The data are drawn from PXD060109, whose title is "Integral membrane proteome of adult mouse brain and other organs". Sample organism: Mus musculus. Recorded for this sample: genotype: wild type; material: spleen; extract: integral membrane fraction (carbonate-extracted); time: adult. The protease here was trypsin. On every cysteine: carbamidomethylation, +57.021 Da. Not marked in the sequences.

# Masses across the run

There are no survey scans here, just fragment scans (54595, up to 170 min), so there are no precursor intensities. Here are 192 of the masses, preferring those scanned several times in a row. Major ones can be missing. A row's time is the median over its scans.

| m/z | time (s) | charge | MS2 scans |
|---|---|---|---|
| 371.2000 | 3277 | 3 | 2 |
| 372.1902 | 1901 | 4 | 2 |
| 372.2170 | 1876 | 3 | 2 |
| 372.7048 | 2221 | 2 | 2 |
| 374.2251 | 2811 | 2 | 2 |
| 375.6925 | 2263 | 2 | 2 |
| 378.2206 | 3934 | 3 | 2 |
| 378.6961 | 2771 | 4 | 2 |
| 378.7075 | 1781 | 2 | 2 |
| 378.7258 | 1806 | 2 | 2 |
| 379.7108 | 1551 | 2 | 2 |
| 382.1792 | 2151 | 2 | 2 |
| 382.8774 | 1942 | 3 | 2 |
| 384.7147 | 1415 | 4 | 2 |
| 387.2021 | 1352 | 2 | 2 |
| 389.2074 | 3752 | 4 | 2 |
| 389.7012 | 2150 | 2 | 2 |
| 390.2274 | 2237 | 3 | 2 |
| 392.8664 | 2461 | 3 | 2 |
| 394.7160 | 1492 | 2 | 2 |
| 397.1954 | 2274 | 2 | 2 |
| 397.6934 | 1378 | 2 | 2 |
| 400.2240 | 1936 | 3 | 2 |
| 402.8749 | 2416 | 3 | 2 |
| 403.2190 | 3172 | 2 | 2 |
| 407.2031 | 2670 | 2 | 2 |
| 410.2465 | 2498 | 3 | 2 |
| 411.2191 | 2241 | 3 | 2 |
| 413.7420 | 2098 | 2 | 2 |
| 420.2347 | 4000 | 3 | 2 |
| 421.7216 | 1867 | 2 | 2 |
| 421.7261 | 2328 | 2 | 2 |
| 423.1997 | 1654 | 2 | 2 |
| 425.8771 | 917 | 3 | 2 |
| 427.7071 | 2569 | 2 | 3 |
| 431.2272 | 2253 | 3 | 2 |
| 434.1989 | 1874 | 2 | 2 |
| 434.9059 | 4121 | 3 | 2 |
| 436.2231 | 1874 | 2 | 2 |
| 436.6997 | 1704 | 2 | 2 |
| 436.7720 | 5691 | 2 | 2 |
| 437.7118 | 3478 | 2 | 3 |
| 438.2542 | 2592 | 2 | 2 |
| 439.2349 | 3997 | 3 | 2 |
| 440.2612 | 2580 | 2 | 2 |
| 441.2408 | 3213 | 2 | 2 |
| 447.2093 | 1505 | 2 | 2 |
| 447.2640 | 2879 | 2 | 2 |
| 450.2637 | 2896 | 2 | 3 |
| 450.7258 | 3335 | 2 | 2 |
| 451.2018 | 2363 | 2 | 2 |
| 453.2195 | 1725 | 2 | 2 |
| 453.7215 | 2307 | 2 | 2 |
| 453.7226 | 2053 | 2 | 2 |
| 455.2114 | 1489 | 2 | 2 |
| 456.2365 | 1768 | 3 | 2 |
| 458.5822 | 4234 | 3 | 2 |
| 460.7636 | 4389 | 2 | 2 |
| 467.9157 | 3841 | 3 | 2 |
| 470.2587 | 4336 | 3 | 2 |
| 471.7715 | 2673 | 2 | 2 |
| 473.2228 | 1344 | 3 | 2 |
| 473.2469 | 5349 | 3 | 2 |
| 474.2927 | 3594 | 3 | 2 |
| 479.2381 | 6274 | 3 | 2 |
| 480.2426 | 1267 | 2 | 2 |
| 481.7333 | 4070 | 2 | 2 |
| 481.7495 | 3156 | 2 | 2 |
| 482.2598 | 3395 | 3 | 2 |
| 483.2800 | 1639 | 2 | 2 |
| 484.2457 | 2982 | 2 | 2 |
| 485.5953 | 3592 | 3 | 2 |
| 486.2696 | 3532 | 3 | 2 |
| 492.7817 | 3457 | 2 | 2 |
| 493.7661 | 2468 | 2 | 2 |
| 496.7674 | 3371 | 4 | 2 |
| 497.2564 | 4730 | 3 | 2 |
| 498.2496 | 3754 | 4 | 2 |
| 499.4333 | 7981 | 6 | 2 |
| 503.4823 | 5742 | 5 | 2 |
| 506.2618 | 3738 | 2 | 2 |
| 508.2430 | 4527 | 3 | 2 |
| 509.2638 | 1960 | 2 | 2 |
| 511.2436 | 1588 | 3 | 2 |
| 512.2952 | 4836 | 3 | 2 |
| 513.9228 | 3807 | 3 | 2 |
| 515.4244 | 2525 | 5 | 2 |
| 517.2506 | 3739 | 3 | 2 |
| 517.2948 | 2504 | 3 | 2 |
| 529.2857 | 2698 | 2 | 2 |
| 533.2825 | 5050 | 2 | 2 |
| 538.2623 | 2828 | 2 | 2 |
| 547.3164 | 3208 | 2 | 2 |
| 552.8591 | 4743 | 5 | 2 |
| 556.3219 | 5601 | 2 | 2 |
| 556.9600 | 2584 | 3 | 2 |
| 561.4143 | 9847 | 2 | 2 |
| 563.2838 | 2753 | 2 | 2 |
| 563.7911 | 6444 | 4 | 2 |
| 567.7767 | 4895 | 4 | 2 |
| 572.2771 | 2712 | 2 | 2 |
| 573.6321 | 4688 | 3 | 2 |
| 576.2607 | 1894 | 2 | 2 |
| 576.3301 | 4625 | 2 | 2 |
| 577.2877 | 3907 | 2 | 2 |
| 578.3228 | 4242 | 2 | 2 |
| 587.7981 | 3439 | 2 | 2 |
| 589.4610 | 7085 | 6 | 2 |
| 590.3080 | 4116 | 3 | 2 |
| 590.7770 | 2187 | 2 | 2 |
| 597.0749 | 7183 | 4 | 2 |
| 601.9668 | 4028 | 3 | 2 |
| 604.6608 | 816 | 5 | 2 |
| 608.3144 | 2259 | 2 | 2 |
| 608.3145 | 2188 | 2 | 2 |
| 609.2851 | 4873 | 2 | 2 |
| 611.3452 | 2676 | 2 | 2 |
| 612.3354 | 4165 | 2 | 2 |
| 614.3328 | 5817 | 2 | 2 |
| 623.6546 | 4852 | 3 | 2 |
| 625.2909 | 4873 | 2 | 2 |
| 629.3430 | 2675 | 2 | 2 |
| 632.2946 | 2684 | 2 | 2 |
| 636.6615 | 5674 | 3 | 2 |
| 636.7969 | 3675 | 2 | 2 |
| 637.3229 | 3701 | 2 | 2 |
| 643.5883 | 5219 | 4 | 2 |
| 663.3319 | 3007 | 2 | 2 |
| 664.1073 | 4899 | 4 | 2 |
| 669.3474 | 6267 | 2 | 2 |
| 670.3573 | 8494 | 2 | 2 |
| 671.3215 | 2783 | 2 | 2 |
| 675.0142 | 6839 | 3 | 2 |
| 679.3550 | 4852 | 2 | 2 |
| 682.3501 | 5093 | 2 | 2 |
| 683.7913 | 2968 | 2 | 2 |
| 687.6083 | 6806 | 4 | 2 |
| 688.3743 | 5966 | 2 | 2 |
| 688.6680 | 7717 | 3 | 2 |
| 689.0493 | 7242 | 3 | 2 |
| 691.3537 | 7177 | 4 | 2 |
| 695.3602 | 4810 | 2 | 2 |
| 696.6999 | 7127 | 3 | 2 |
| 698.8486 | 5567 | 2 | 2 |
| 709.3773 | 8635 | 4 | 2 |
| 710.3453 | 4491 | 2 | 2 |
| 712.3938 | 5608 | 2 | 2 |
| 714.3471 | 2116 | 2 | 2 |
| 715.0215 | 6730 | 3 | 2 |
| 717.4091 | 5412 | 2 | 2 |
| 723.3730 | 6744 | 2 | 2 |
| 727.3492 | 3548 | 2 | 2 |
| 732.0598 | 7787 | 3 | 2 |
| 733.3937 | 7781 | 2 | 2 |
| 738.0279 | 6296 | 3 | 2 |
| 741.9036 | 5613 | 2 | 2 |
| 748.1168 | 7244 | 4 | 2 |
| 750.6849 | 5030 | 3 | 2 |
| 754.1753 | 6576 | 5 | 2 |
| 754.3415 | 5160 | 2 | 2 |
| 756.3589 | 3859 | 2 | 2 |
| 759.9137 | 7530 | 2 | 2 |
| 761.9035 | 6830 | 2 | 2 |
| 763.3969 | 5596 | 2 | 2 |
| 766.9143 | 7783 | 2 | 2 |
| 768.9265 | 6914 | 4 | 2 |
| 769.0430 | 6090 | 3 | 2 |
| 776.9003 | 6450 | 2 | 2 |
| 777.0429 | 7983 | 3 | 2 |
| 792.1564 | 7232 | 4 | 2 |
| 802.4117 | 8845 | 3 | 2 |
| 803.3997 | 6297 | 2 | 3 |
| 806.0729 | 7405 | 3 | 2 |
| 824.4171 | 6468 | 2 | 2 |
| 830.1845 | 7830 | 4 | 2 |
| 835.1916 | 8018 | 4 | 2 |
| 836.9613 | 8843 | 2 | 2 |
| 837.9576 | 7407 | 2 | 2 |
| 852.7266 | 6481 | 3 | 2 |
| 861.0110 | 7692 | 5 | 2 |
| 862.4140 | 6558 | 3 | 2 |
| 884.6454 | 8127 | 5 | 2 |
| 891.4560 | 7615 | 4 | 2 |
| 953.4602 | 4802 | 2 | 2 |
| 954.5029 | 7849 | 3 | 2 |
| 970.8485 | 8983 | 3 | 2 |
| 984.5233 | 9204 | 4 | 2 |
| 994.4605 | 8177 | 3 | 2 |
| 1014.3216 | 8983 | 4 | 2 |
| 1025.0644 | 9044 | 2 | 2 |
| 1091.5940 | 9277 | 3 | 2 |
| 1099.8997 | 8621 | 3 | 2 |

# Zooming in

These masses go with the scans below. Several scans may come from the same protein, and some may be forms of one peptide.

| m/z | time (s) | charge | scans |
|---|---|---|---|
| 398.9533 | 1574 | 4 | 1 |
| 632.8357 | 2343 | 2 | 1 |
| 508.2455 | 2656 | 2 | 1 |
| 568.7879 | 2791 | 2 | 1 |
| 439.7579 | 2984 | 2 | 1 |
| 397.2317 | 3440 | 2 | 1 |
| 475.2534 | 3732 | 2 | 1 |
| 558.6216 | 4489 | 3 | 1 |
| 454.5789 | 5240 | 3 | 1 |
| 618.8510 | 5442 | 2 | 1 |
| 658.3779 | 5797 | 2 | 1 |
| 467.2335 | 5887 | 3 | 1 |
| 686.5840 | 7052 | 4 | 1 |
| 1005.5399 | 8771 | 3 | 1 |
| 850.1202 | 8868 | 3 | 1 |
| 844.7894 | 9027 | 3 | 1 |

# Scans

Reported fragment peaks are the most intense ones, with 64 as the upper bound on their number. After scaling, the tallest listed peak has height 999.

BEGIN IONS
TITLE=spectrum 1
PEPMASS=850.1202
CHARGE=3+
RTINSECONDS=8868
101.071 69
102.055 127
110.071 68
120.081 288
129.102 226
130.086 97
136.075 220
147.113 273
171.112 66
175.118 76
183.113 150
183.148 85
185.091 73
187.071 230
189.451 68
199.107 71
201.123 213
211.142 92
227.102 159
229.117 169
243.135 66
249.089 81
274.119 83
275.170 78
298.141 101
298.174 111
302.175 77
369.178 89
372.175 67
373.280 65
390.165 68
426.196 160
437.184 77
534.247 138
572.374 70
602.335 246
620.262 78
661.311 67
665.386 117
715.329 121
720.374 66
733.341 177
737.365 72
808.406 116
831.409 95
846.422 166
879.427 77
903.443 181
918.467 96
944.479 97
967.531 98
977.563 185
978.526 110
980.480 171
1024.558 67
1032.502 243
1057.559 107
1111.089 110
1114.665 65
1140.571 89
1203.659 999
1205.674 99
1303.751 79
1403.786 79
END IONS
Peak annotations: imm. Q = 101.07, imm. E = 102.06, y1-H2O = 129.10, y1-NH3 = 130.09, imm. Y = 136.08, y1 = 147.11, b2-CH4SO = 185.09, b2 = 249.09, internal-PEA = 298.14, b3-CH4SO = 298.17, internal-LEE = 372.18, y3 = 373.28, internal-PEAQ = 426.20, y10 2+ = 602.34, b5 = 620.26, y5 = 665.39, b6-H2O = 715.33, b6 = 733.34, b7 = 846.42, b8 = 903.44, y8 = 977.56, b9 = 1032.50, y10 = 1203.66, y12 = 1403.79
Possible peptides:
#1 M(ox)TLEELLGEISLPEAQLYELLK (confidence 99%)
Looks chimeric with: LCYVALDFEQEMATAASSSSLEK (3+, m/z 850.73): b2 = 274.12, b3 = 437.18, b6 = 720.37, y7 = 737.37, y8 = 808.41

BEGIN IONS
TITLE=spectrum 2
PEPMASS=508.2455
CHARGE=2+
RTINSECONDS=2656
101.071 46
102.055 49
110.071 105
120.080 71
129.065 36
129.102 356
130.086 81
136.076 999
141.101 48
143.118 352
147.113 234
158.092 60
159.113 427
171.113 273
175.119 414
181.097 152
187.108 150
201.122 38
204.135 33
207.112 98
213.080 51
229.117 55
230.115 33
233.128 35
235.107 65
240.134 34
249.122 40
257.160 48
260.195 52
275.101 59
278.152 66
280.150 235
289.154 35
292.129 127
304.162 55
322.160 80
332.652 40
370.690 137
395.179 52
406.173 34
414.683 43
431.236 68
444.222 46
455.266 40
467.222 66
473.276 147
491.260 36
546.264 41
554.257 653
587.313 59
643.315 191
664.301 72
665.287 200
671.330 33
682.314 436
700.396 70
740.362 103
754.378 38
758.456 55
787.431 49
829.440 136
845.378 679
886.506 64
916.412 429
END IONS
Peak annotations: imm. Q = 101.07, imm. E = 102.06, imm. Y = 136.08, a2 = 143.12, y1-NH3 = 158.09, b2 = 171.11, y1 = 175.12, internal-AY-CO = 207.11, internal-AY = 235.11, internal-YQ = 292.13, y2 = 304.16, y5-H2O 2+ = 332.65, y6-NH3 2+ = 414.68, b4-H2O = 444.22, y3 = 467.22, y4 = 554.26, y5-H2O = 664.30, y5-NH3 = 665.29, y5 = 682.31, y6 = 845.38, y7 = 916.41
Possible peptides:
#1 VAYQSYER (confidence 99%)

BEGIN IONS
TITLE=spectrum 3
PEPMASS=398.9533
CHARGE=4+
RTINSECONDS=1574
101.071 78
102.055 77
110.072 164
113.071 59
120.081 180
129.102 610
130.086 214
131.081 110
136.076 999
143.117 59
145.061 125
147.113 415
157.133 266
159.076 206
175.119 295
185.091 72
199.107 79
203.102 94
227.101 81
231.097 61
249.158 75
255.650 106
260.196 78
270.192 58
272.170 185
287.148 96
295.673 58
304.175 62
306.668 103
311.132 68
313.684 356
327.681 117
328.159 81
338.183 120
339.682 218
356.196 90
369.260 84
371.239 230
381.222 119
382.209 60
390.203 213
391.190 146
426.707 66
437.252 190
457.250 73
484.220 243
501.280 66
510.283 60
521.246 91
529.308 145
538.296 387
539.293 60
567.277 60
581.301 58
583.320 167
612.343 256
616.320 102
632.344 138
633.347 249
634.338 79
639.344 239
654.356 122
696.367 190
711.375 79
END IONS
Peak annotations: imm. Q = 101.07, imm. E = 102.06, imm. H = 110.07, imm. F = 120.08, y1 = 175.12, y2 = 272.17, b2-NH3 = 287.15, b2 = 304.18, y5 2+ = 313.68, b6 2+ = 391.19, b7 2+ = 426.71, b8 2+ = 484.22, y4 = 529.31
Possible peptides:
#1 FRPHQDADPEKPR (confidence 99%)

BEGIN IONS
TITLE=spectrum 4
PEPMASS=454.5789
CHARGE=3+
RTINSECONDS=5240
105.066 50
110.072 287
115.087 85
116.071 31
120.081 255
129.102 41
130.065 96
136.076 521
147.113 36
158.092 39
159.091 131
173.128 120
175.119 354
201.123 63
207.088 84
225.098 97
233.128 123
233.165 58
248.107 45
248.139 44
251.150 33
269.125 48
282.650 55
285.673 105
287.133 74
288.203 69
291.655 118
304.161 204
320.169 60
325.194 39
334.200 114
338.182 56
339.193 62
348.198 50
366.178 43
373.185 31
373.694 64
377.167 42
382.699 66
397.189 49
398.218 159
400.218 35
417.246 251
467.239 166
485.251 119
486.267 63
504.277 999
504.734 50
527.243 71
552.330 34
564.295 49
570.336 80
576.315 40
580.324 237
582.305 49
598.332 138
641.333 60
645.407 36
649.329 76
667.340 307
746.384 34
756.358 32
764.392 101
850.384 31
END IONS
Peak annotations: imm. H = 110.07, imm. F = 120.08, imm. Y = 136.08, y1-NH3 = 158.09, internal-SL-CO = 173.13, y1 = 175.12, internal-SL = 201.12, internal-HS-H2O = 207.09, internal-HS = 225.10, a2 = 233.17, internal-IH = 251.15, y2-NH3 = 287.13, y2 = 304.16, internal-IHS-H2O = 320.17, internal-IHS = 338.18, b6-H2O 2+ = 339.19, b6 2+ = 348.20, y6-H2O 2+ = 373.69, y6 2+ = 382.70, b3 = 398.22, y3-NH3 = 400.22, y3 = 417.25, b4-H2O = 467.24, b4 = 485.25, y4-H2O = 486.27, y4 = 504.28, a5 = 570.34, b5-H2O = 580.32, b5 = 598.33, y5-H2O = 649.33, y5 = 667.34, y6-H2O = 746.38, y6 = 764.39
Possible peptides:
#1 FIHSLPYSLER (confidence 99%)

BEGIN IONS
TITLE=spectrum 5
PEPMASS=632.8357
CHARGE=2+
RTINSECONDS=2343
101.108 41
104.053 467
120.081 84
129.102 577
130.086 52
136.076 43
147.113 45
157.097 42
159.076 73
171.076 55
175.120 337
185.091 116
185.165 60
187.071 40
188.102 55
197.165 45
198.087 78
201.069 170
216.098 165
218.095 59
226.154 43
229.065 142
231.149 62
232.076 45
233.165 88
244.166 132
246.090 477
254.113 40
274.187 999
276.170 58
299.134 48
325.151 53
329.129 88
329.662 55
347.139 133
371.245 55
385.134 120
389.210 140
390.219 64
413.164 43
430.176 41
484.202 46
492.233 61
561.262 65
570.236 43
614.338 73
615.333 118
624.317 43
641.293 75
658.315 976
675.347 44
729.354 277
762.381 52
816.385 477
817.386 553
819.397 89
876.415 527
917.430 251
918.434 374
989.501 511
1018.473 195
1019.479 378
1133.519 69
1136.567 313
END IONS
Peak annotations: a1 = 101.11, imm. F = 120.08, y1 = 175.12, b2 = 276.17, y6-NH3 2+ = 329.66, b3-H2O = 371.25, precursor-NH3 2+ = 624.32, y6-NH3 = 658.32, y6 = 675.35, y7 = 762.38, y8 = 819.40, y9 = 876.42, y10 = 989.50, y11 = 1136.57
Possible peptides:
#1 KFIGGSGQVSER (confidence 99%)
Looks chimeric with: MNTTSAPGDDVR (2+, m/z 632.28): b2 = 246.09, y2 = 274.19, b3 = 347.14, y5 = 561.26, y7 = 729.35, y8 = 816.39, y9 = 917.43

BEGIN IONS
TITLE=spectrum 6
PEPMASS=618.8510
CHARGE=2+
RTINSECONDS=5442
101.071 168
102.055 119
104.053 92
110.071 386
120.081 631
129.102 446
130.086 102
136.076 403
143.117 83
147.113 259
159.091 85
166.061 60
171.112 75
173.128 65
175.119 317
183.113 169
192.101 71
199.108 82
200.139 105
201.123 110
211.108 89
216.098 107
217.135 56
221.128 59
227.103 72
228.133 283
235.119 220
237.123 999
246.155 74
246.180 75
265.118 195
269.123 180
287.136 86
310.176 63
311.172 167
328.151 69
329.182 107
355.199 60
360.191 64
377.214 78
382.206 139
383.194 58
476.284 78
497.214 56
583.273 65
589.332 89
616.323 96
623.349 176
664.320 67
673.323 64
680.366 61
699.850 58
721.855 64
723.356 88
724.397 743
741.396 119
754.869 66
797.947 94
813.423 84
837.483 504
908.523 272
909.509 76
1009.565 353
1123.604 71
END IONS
Peak annotations: imm. F = 120.08, internal-VT-CO = 173.13, y1 = 175.12, internal-VT-H2O = 183.11, a2 = 200.14, internal-VT = 201.12, b2-NH3 = 211.11, internal-NT = 216.10, b2 = 228.13, internal-NTA-H2O = 269.12, internal-NTA = 287.14, b3-H2O = 311.17, b3 = 329.18, y3-NH3 = 360.19, y3 = 377.21, b4-H2O = 382.21, b4-NH3 = 383.19, y4 = 476.28, y5 = 623.35, y6 = 724.40, y7 = 837.48, y8 = 908.52, y9 = 1009.57, y10 = 1123.60
Possible peptides:
#1 LNTAITFVTTR (confidence 99%)

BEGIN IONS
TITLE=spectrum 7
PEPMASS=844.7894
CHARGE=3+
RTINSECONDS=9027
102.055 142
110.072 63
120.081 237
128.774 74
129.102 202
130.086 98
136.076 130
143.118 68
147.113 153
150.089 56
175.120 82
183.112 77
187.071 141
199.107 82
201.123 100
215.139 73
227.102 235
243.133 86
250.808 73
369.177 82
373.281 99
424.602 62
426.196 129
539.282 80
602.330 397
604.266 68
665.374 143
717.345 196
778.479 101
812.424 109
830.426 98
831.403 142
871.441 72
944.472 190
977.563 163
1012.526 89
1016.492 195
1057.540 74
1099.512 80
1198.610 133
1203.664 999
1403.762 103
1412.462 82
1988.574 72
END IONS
Compared with scan 1, the neutral mass is about 15.99 Da lighter. Recurring here: scan 1's y1, y3, y5, y8, y10, y10 2+ and y12. Shifted by that mass: scan 1's b5 to 604.27, b6 to 717.35, b7 to 830.43, b9 to 1016.49.
Peak annotations: imm. E = 102.06, y1-H2O = 129.10, y1-NH3 = 130.09, imm. Y = 136.08, y1 = 147.11, internal-IS-H2O = 183.11, internal-GE = 187.07, internal-PE-CO = 199.11, internal-IS = 201.12, internal-TL = 215.14, internal-PE = 227.10, internal-LE = 243.13, y3 = 373.28, internal-PEAQ = 426.20, internal-PEAQL = 539.28, y10 2+ = 602.33, b5 = 604.27, y5 = 665.37, b6 = 717.35, y6 = 778.48, b7-H2O = 812.42, b7 = 830.43, y8 = 977.56, b9 = 1016.49, b11-H2O = 1198.61, y10 = 1203.66, y12 = 1403.76
Possible peptides:
#1 MTLEELLGEISLPEAQLYELLK (confidence 99%)

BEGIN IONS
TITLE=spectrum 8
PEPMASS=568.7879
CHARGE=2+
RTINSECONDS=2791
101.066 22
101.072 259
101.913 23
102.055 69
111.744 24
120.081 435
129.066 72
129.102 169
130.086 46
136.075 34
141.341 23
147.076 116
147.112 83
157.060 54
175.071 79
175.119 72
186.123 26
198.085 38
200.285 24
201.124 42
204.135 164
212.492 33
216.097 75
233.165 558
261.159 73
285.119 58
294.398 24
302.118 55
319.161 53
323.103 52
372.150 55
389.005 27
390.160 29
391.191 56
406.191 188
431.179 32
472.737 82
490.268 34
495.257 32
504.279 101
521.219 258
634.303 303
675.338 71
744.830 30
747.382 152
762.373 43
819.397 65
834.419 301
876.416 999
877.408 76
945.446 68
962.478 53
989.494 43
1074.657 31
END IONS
Relative to scan 5, the neutral mass is about 128.10 Da lighter. The peaks in common include that scan's y1, y6, y7, y8, y9 and y10.
Peak annotations: imm. Q = 101.07, imm. E = 102.06, imm. F = 120.08, y1 = 175.12, a2 = 233.17, b2 = 261.16, y3 = 391.19, y4 = 490.27, y10 2+ = 495.26, y6 = 675.34, y7 = 762.37, y8 = 819.40, y9 = 876.42, b10-NH3 = 945.45, y10 = 989.49
Possible peptides:
#1 FIGGSGQVSER (confidence 99%)
Looks chimeric with: SSQSLLDSDGK (2+, m/z 568.78): y1 = 147.11, b2 = 175.07, y2 = 204.14, y3 = 319.16, b4 = 390.16, y4 = 406.19, y5 = 521.22, y6 = 634.30, y7 = 747.38, y8 = 834.42, y9 = 962.48

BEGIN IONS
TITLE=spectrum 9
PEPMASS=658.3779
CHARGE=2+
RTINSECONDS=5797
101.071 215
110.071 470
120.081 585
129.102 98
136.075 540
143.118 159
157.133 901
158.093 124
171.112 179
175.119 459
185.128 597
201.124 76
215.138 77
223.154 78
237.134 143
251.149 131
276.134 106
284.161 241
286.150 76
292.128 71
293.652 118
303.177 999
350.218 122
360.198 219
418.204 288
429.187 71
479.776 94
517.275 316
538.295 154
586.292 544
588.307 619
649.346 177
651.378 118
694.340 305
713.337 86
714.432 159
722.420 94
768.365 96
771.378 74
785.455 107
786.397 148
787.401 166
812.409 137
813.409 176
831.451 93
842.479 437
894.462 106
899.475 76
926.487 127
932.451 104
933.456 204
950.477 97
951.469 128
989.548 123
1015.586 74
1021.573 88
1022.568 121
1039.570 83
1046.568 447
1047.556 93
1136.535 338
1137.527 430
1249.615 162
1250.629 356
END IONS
Peak annotations: imm. F = 120.08, a2 = 143.12, y1-NH3 = 158.09, b2 = 171.11, y1 = 175.12, internal-FGA = 276.13, y8 = 785.46, y9 = 842.48, y10 = 989.55, y11 = 1046.57
Possible peptides:
#1 GLVGFGAGNVAVVR (confidence 99%)
Looks chimeric with: YQHVGQVLLFQAPEAGGR (3+, m/z 657.35): b2 = 292.13, y4 = 360.20, b3 = 429.19, y6 = 586.29, b6 = 713.34, y9 = 932.45

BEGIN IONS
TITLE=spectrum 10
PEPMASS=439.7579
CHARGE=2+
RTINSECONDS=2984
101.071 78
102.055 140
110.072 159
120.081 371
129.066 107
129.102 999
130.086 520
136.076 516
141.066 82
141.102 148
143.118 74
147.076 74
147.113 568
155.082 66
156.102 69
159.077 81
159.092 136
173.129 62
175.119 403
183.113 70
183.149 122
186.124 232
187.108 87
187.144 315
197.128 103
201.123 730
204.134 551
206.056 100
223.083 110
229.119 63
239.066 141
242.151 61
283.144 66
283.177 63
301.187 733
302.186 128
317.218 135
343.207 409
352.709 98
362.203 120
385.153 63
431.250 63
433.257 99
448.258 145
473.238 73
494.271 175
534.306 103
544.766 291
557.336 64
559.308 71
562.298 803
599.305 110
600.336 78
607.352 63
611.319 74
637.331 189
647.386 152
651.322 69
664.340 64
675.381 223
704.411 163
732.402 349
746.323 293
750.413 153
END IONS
Peak annotations: imm. E = 102.06, y1-H2O = 129.10, y1-NH3 = 130.09, imm. Y = 136.08, y1 = 147.11, y2-H2O = 186.12, y2-NH3 = 187.11, y2 = 204.13, y3 = 317.22, b3 = 433.26, a4 = 534.31, b4 = 562.30, a5 = 647.39, b5 = 675.38, a6 = 704.41, b6 = 732.40
Possible peptides:
#1 RYLELGK (confidence 85%)
#2 none of these (confidence 15%)

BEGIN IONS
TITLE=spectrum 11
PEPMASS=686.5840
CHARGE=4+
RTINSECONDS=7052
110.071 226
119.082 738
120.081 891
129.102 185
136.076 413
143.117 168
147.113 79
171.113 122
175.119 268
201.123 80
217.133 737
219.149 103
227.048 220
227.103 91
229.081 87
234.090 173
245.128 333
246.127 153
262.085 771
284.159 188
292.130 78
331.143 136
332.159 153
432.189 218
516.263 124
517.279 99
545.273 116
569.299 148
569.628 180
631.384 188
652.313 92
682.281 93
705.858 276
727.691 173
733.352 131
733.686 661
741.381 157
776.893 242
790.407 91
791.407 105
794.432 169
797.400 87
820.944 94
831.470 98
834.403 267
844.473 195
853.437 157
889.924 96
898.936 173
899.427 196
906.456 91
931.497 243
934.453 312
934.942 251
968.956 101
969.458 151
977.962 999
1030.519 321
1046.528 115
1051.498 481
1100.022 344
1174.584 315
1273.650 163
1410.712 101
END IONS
Peak annotations: imm. H = 110.07, imm. F = 120.08, imm. Y = 136.08, internal-IG-CO = 143.12, internal-IG = 171.11, y1 = 175.12, internal-PF-CO = 217.13, a2 = 234.09, internal-PF = 245.13, b2 = 262.09, internal-CIG = 331.14, internal-PFS = 332.16, b4 = 432.19, a5 = 517.28, b5 = 545.27, y5 = 631.38, y17 3+ = 652.31, y11 2+ = 705.86, y19 3+ = 733.69, y12 2+ = 741.38, y13 2+ = 776.89, y6 = 794.43, y14 2+ = 834.40, y15-H2O 2+ = 889.92, y15 2+ = 898.94, y7 = 931.50, y16 2+ = 934.45, y17-H2O 2+ = 968.96, y17-NH3 2+ = 969.46, y17 2+ = 977.96, y8 = 1046.53, y18 2+ = 1051.50, y19 2+ = 1100.02, y9 = 1174.58, y10 = 1273.65, y11 = 1410.71
Possible peptides:
#1 TCIGLPFSAEDAAHVQDHYTLLER (confidence 99%)

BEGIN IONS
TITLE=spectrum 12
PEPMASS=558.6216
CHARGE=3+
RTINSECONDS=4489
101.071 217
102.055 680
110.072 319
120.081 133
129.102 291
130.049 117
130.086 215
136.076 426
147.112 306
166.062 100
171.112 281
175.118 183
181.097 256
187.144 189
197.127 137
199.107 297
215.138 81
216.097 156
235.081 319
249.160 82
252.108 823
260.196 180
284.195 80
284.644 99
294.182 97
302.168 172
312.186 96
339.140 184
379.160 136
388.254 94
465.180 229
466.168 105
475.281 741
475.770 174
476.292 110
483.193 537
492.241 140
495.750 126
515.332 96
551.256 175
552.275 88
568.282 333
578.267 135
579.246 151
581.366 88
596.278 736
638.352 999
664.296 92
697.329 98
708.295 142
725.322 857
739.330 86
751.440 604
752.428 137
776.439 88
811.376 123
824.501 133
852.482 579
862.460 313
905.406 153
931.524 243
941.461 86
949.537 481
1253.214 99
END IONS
Peak annotations: imm. Q = 101.07, imm. E = 102.06, imm. H = 110.07, y1-H2O = 129.10, y1-NH3 = 130.09, imm. Y = 136.08, y1 = 147.11, internal-GL = 171.11, internal-PT-H2O = 181.10, internal-TI-CO = 187.14, internal-TI-H2O = 197.13, internal-PT = 199.11, internal-TI = 215.14, internal-SQ = 216.10, b2-NH3 = 235.08, b2 = 252.11, y2 = 260.20, b3 = 339.14, internal-YSQ = 379.16, y3 = 388.25, b5-H2O = 465.18, b5-NH3 = 466.17, y4 = 475.28, b5 = 483.19, internal-IYSQ = 492.24, a6 = 568.28, b6-H2O = 578.27, b6-NH3 = 579.25, b6 = 596.28, y5 = 638.35, a7 = 697.33, b7-NH3 = 708.30, b7 = 725.32, y6 = 751.44, y7 = 852.48, b9-H2O = 905.41, y8-H2O = 931.52, y8 = 949.54
Possible peptides:
#1 NHSSGLEPTIYSQIK (confidence 99%)

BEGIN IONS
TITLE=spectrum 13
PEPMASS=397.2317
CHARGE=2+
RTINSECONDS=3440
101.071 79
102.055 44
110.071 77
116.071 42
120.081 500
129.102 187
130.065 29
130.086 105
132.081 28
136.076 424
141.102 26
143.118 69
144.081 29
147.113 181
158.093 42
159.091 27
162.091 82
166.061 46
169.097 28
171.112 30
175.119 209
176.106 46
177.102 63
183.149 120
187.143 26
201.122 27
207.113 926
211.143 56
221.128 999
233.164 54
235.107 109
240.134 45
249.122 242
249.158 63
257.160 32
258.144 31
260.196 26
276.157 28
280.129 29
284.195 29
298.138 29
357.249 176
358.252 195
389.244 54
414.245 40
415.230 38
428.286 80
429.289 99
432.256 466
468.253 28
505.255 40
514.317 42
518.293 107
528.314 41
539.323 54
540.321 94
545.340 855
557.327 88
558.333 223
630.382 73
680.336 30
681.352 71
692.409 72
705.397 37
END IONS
Peak annotations: imm. F = 120.08, internal-IG-CO = 143.12, y1-NH3 = 158.09, internal-IG = 171.11, y1 = 175.12, internal-TV = 201.12, a2 = 221.13, internal-GTV-H2O = 240.13, b2 = 249.12, y2-NH3 = 257.16, internal-GTV = 258.14, y4-H2O = 414.25, y4-NH3 = 415.23, y4 = 432.26, y5-NH3 = 528.31, y5 = 545.34, y6 = 692.41
Possible peptides:
#1 TFIGTVR (confidence 99%)

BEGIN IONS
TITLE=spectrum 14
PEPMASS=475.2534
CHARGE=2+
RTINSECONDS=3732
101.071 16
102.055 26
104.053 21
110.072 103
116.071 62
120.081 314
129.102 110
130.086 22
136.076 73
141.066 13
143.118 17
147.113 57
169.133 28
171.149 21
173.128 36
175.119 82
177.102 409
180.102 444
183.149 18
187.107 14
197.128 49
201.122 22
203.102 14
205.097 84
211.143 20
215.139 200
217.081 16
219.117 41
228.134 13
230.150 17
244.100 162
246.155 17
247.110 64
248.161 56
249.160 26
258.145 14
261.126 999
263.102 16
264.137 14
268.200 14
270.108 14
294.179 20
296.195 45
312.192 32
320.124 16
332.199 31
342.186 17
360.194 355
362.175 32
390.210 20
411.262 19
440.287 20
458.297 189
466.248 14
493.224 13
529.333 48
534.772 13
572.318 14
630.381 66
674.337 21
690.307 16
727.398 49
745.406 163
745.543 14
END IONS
Peak annotations: imm. F = 120.08, y1-H2O = 129.10, y1-NH3 = 130.09, y1 = 147.11, a2 = 177.10, b2 = 205.10, y2-H2O = 230.15, y2 = 248.16, internal-PLT-H2O = 294.18, internal-PLT = 312.19, b3 = 320.12, y4-H2O = 440.29, y4 = 458.30, precursor-H2O 2+ = 466.25, y5 = 529.33, y6 = 630.38, y7-H2O = 727.40, y7 = 745.41
Possible peptides:
#1 GFDTAPLTK (confidence 99%)

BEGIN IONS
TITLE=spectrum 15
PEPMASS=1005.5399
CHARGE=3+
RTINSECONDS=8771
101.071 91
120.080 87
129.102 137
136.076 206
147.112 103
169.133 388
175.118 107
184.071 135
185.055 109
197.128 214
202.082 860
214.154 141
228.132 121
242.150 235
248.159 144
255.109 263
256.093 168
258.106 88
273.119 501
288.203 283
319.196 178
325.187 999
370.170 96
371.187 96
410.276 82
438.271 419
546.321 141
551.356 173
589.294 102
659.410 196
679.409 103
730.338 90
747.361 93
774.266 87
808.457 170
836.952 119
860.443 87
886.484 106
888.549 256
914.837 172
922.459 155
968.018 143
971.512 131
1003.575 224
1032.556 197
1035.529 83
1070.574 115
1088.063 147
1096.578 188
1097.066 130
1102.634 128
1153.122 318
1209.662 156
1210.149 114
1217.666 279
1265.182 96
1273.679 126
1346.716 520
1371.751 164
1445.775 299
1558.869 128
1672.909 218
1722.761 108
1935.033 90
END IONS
Peak annotations: imm. Q = 101.07, y1-H2O = 129.10, imm. Y = 136.08, y1 = 147.11, internal-PV-CO = 169.13, b2-H2O = 184.07, b2-NH3 = 185.06, internal-PV = 197.13, b2 = 202.08, internal-QI-CO = 214.15, internal-VQ = 228.13, internal-QI = 242.15, y2 = 248.16, b3-H2O = 255.11, b3-NH3 = 256.09, internal-QE = 258.11, b3 = 273.12, y3 = 319.20, internal-PVQ = 325.19, b4 = 370.17, internal-PVQI = 438.27, y5 = 546.32, internal-PVQIL = 551.36, y6 = 659.41, internal-PVQILQ = 679.41, y15 2+ = 836.95, y16 2+ = 886.48, y8 = 888.55, y24 3+ = 914.84, y17 2+ = 968.02, y9 = 1003.58, y18 2+ = 1032.56, y19-NH3 2+ = 1088.06, y19 2+ = 1096.58, y10 = 1102.63, y20 2+ = 1153.12, y21 2+ = 1209.66, y11 = 1217.67, y22-NH3 2+ = 1265.18, y22 2+ = 1273.68, y12 = 1346.72, y24 2+ = 1371.75, y13 = 1445.78, y14 = 1558.87, y15 = 1672.91, y17 = 1935.03
Possible peptides:
#1 NSAPVQILQEYVNLVEDVDTKLNLATK (confidence 99%)

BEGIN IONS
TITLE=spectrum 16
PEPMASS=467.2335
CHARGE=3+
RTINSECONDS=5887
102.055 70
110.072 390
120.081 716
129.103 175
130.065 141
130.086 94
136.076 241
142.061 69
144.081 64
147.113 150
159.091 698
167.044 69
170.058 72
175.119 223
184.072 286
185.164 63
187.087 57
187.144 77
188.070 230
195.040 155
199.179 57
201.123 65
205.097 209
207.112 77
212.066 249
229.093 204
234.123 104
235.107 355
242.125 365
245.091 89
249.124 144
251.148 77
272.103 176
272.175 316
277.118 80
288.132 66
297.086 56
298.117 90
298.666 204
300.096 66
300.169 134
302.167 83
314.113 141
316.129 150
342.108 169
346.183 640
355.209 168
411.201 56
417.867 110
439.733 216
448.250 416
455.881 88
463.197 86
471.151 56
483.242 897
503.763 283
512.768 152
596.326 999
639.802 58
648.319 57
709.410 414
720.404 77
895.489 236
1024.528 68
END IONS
Peak annotations: imm. E = 102.06, imm. H = 110.07, imm. F = 120.08, imm. W = 159.09, y1 = 175.12, b2-NH3 = 212.07, b2 = 229.09, y4 2+ = 242.13, internal-FE-CO = 249.12, internal-LH = 251.15, internal-WI-CO = 272.18, internal-FE = 277.12, internal-EW-CO = 288.13, internal-EW-H2O = 298.12, y5 2+ = 298.67, internal-WI = 300.17, internal-EW = 316.13, y3 = 346.18, y6 2+ = 355.21, y7-NH3 2+ = 439.73, y7 2+ = 448.25, internal-FEW = 463.20, y4 = 483.24, y8-H2O 2+ = 503.76, y8 2+ = 512.77, y5 = 596.33, y6 = 709.41, y7 = 895.49, y8 = 1024.53
Possible peptides:
#1 NNFEWILHGNR (confidence 99%)

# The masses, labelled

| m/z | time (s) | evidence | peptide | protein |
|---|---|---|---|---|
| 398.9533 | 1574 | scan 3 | FRPHQDADPEKPR | Cemip2 |
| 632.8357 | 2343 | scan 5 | KFIGGSGQVSER | Maob |
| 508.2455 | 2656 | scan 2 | VAYQSYER | Tmcc2 |
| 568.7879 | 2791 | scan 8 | FIGGSGQVSER | Maob |
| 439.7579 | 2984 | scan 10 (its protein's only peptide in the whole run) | RYLELGK | H2-Q9 (or a close relative) (rests on one peptide) |
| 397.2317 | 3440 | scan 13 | TFIGTVR | Slc12a6 |
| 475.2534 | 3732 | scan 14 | GFDTAPLTK | Arhgef6 |
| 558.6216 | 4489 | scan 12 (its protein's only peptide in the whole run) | NHSSGLEPTIYSQIK | Transmembrane protein C1orf162 homolog (Q3U7U4) (rests on one peptide) |
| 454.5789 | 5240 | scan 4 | FIHSLPYSLER | Fpr2 |
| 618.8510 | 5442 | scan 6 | LNTAITFVTTR | Fpr2 (or a close relative) |
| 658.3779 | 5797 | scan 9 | GLVGFGAGNVAVVR | Mfsd8 |
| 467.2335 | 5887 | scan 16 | NNFEWILHGNR | Zc3hav1 |
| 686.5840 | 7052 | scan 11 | TCIGLPFSAEDAAHVQDHYTLLER | Vipas39 |
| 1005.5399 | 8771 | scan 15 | NSAPVQILQEYVNLVEDVDTKLNLATK | Vipas39 |
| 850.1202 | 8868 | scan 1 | M(ox)TLEELLGEISLPEAQLYELLK | Zc3hav1 |
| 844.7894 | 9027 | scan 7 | MTLEELLGEISLPEAQLYELLK | Zc3hav1 |

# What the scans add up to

- Scans 1, 7 and 16: 2 peptides of Zinc finger CCCH-type antiviral protein 1 (Zc3hav1, Q3UPF5). These scans cover residues 21-42 and 891-901 of its 946 residues.
- Scans 4 and 6: 2 peptides of Formyl peptide receptor 2 (Fpr2, O88536). These scans cover residues 191-201 and 313-323 of its 351 residues. 1 of the peptides could also come from a close relative.
- Scans 5 and 8: 2 peptides of Amine oxidase [flavin-containing] B (Maob, Q8BW75). These scans cover residues 209-220 of its 520 residues.
- Scans 11 and 15: 2 peptides of Spermatogenesis-defective protein 39 homolog (Vipas39, Q8BGQ1). These scans cover residues 274-297 and 415-441 of its 491 residues.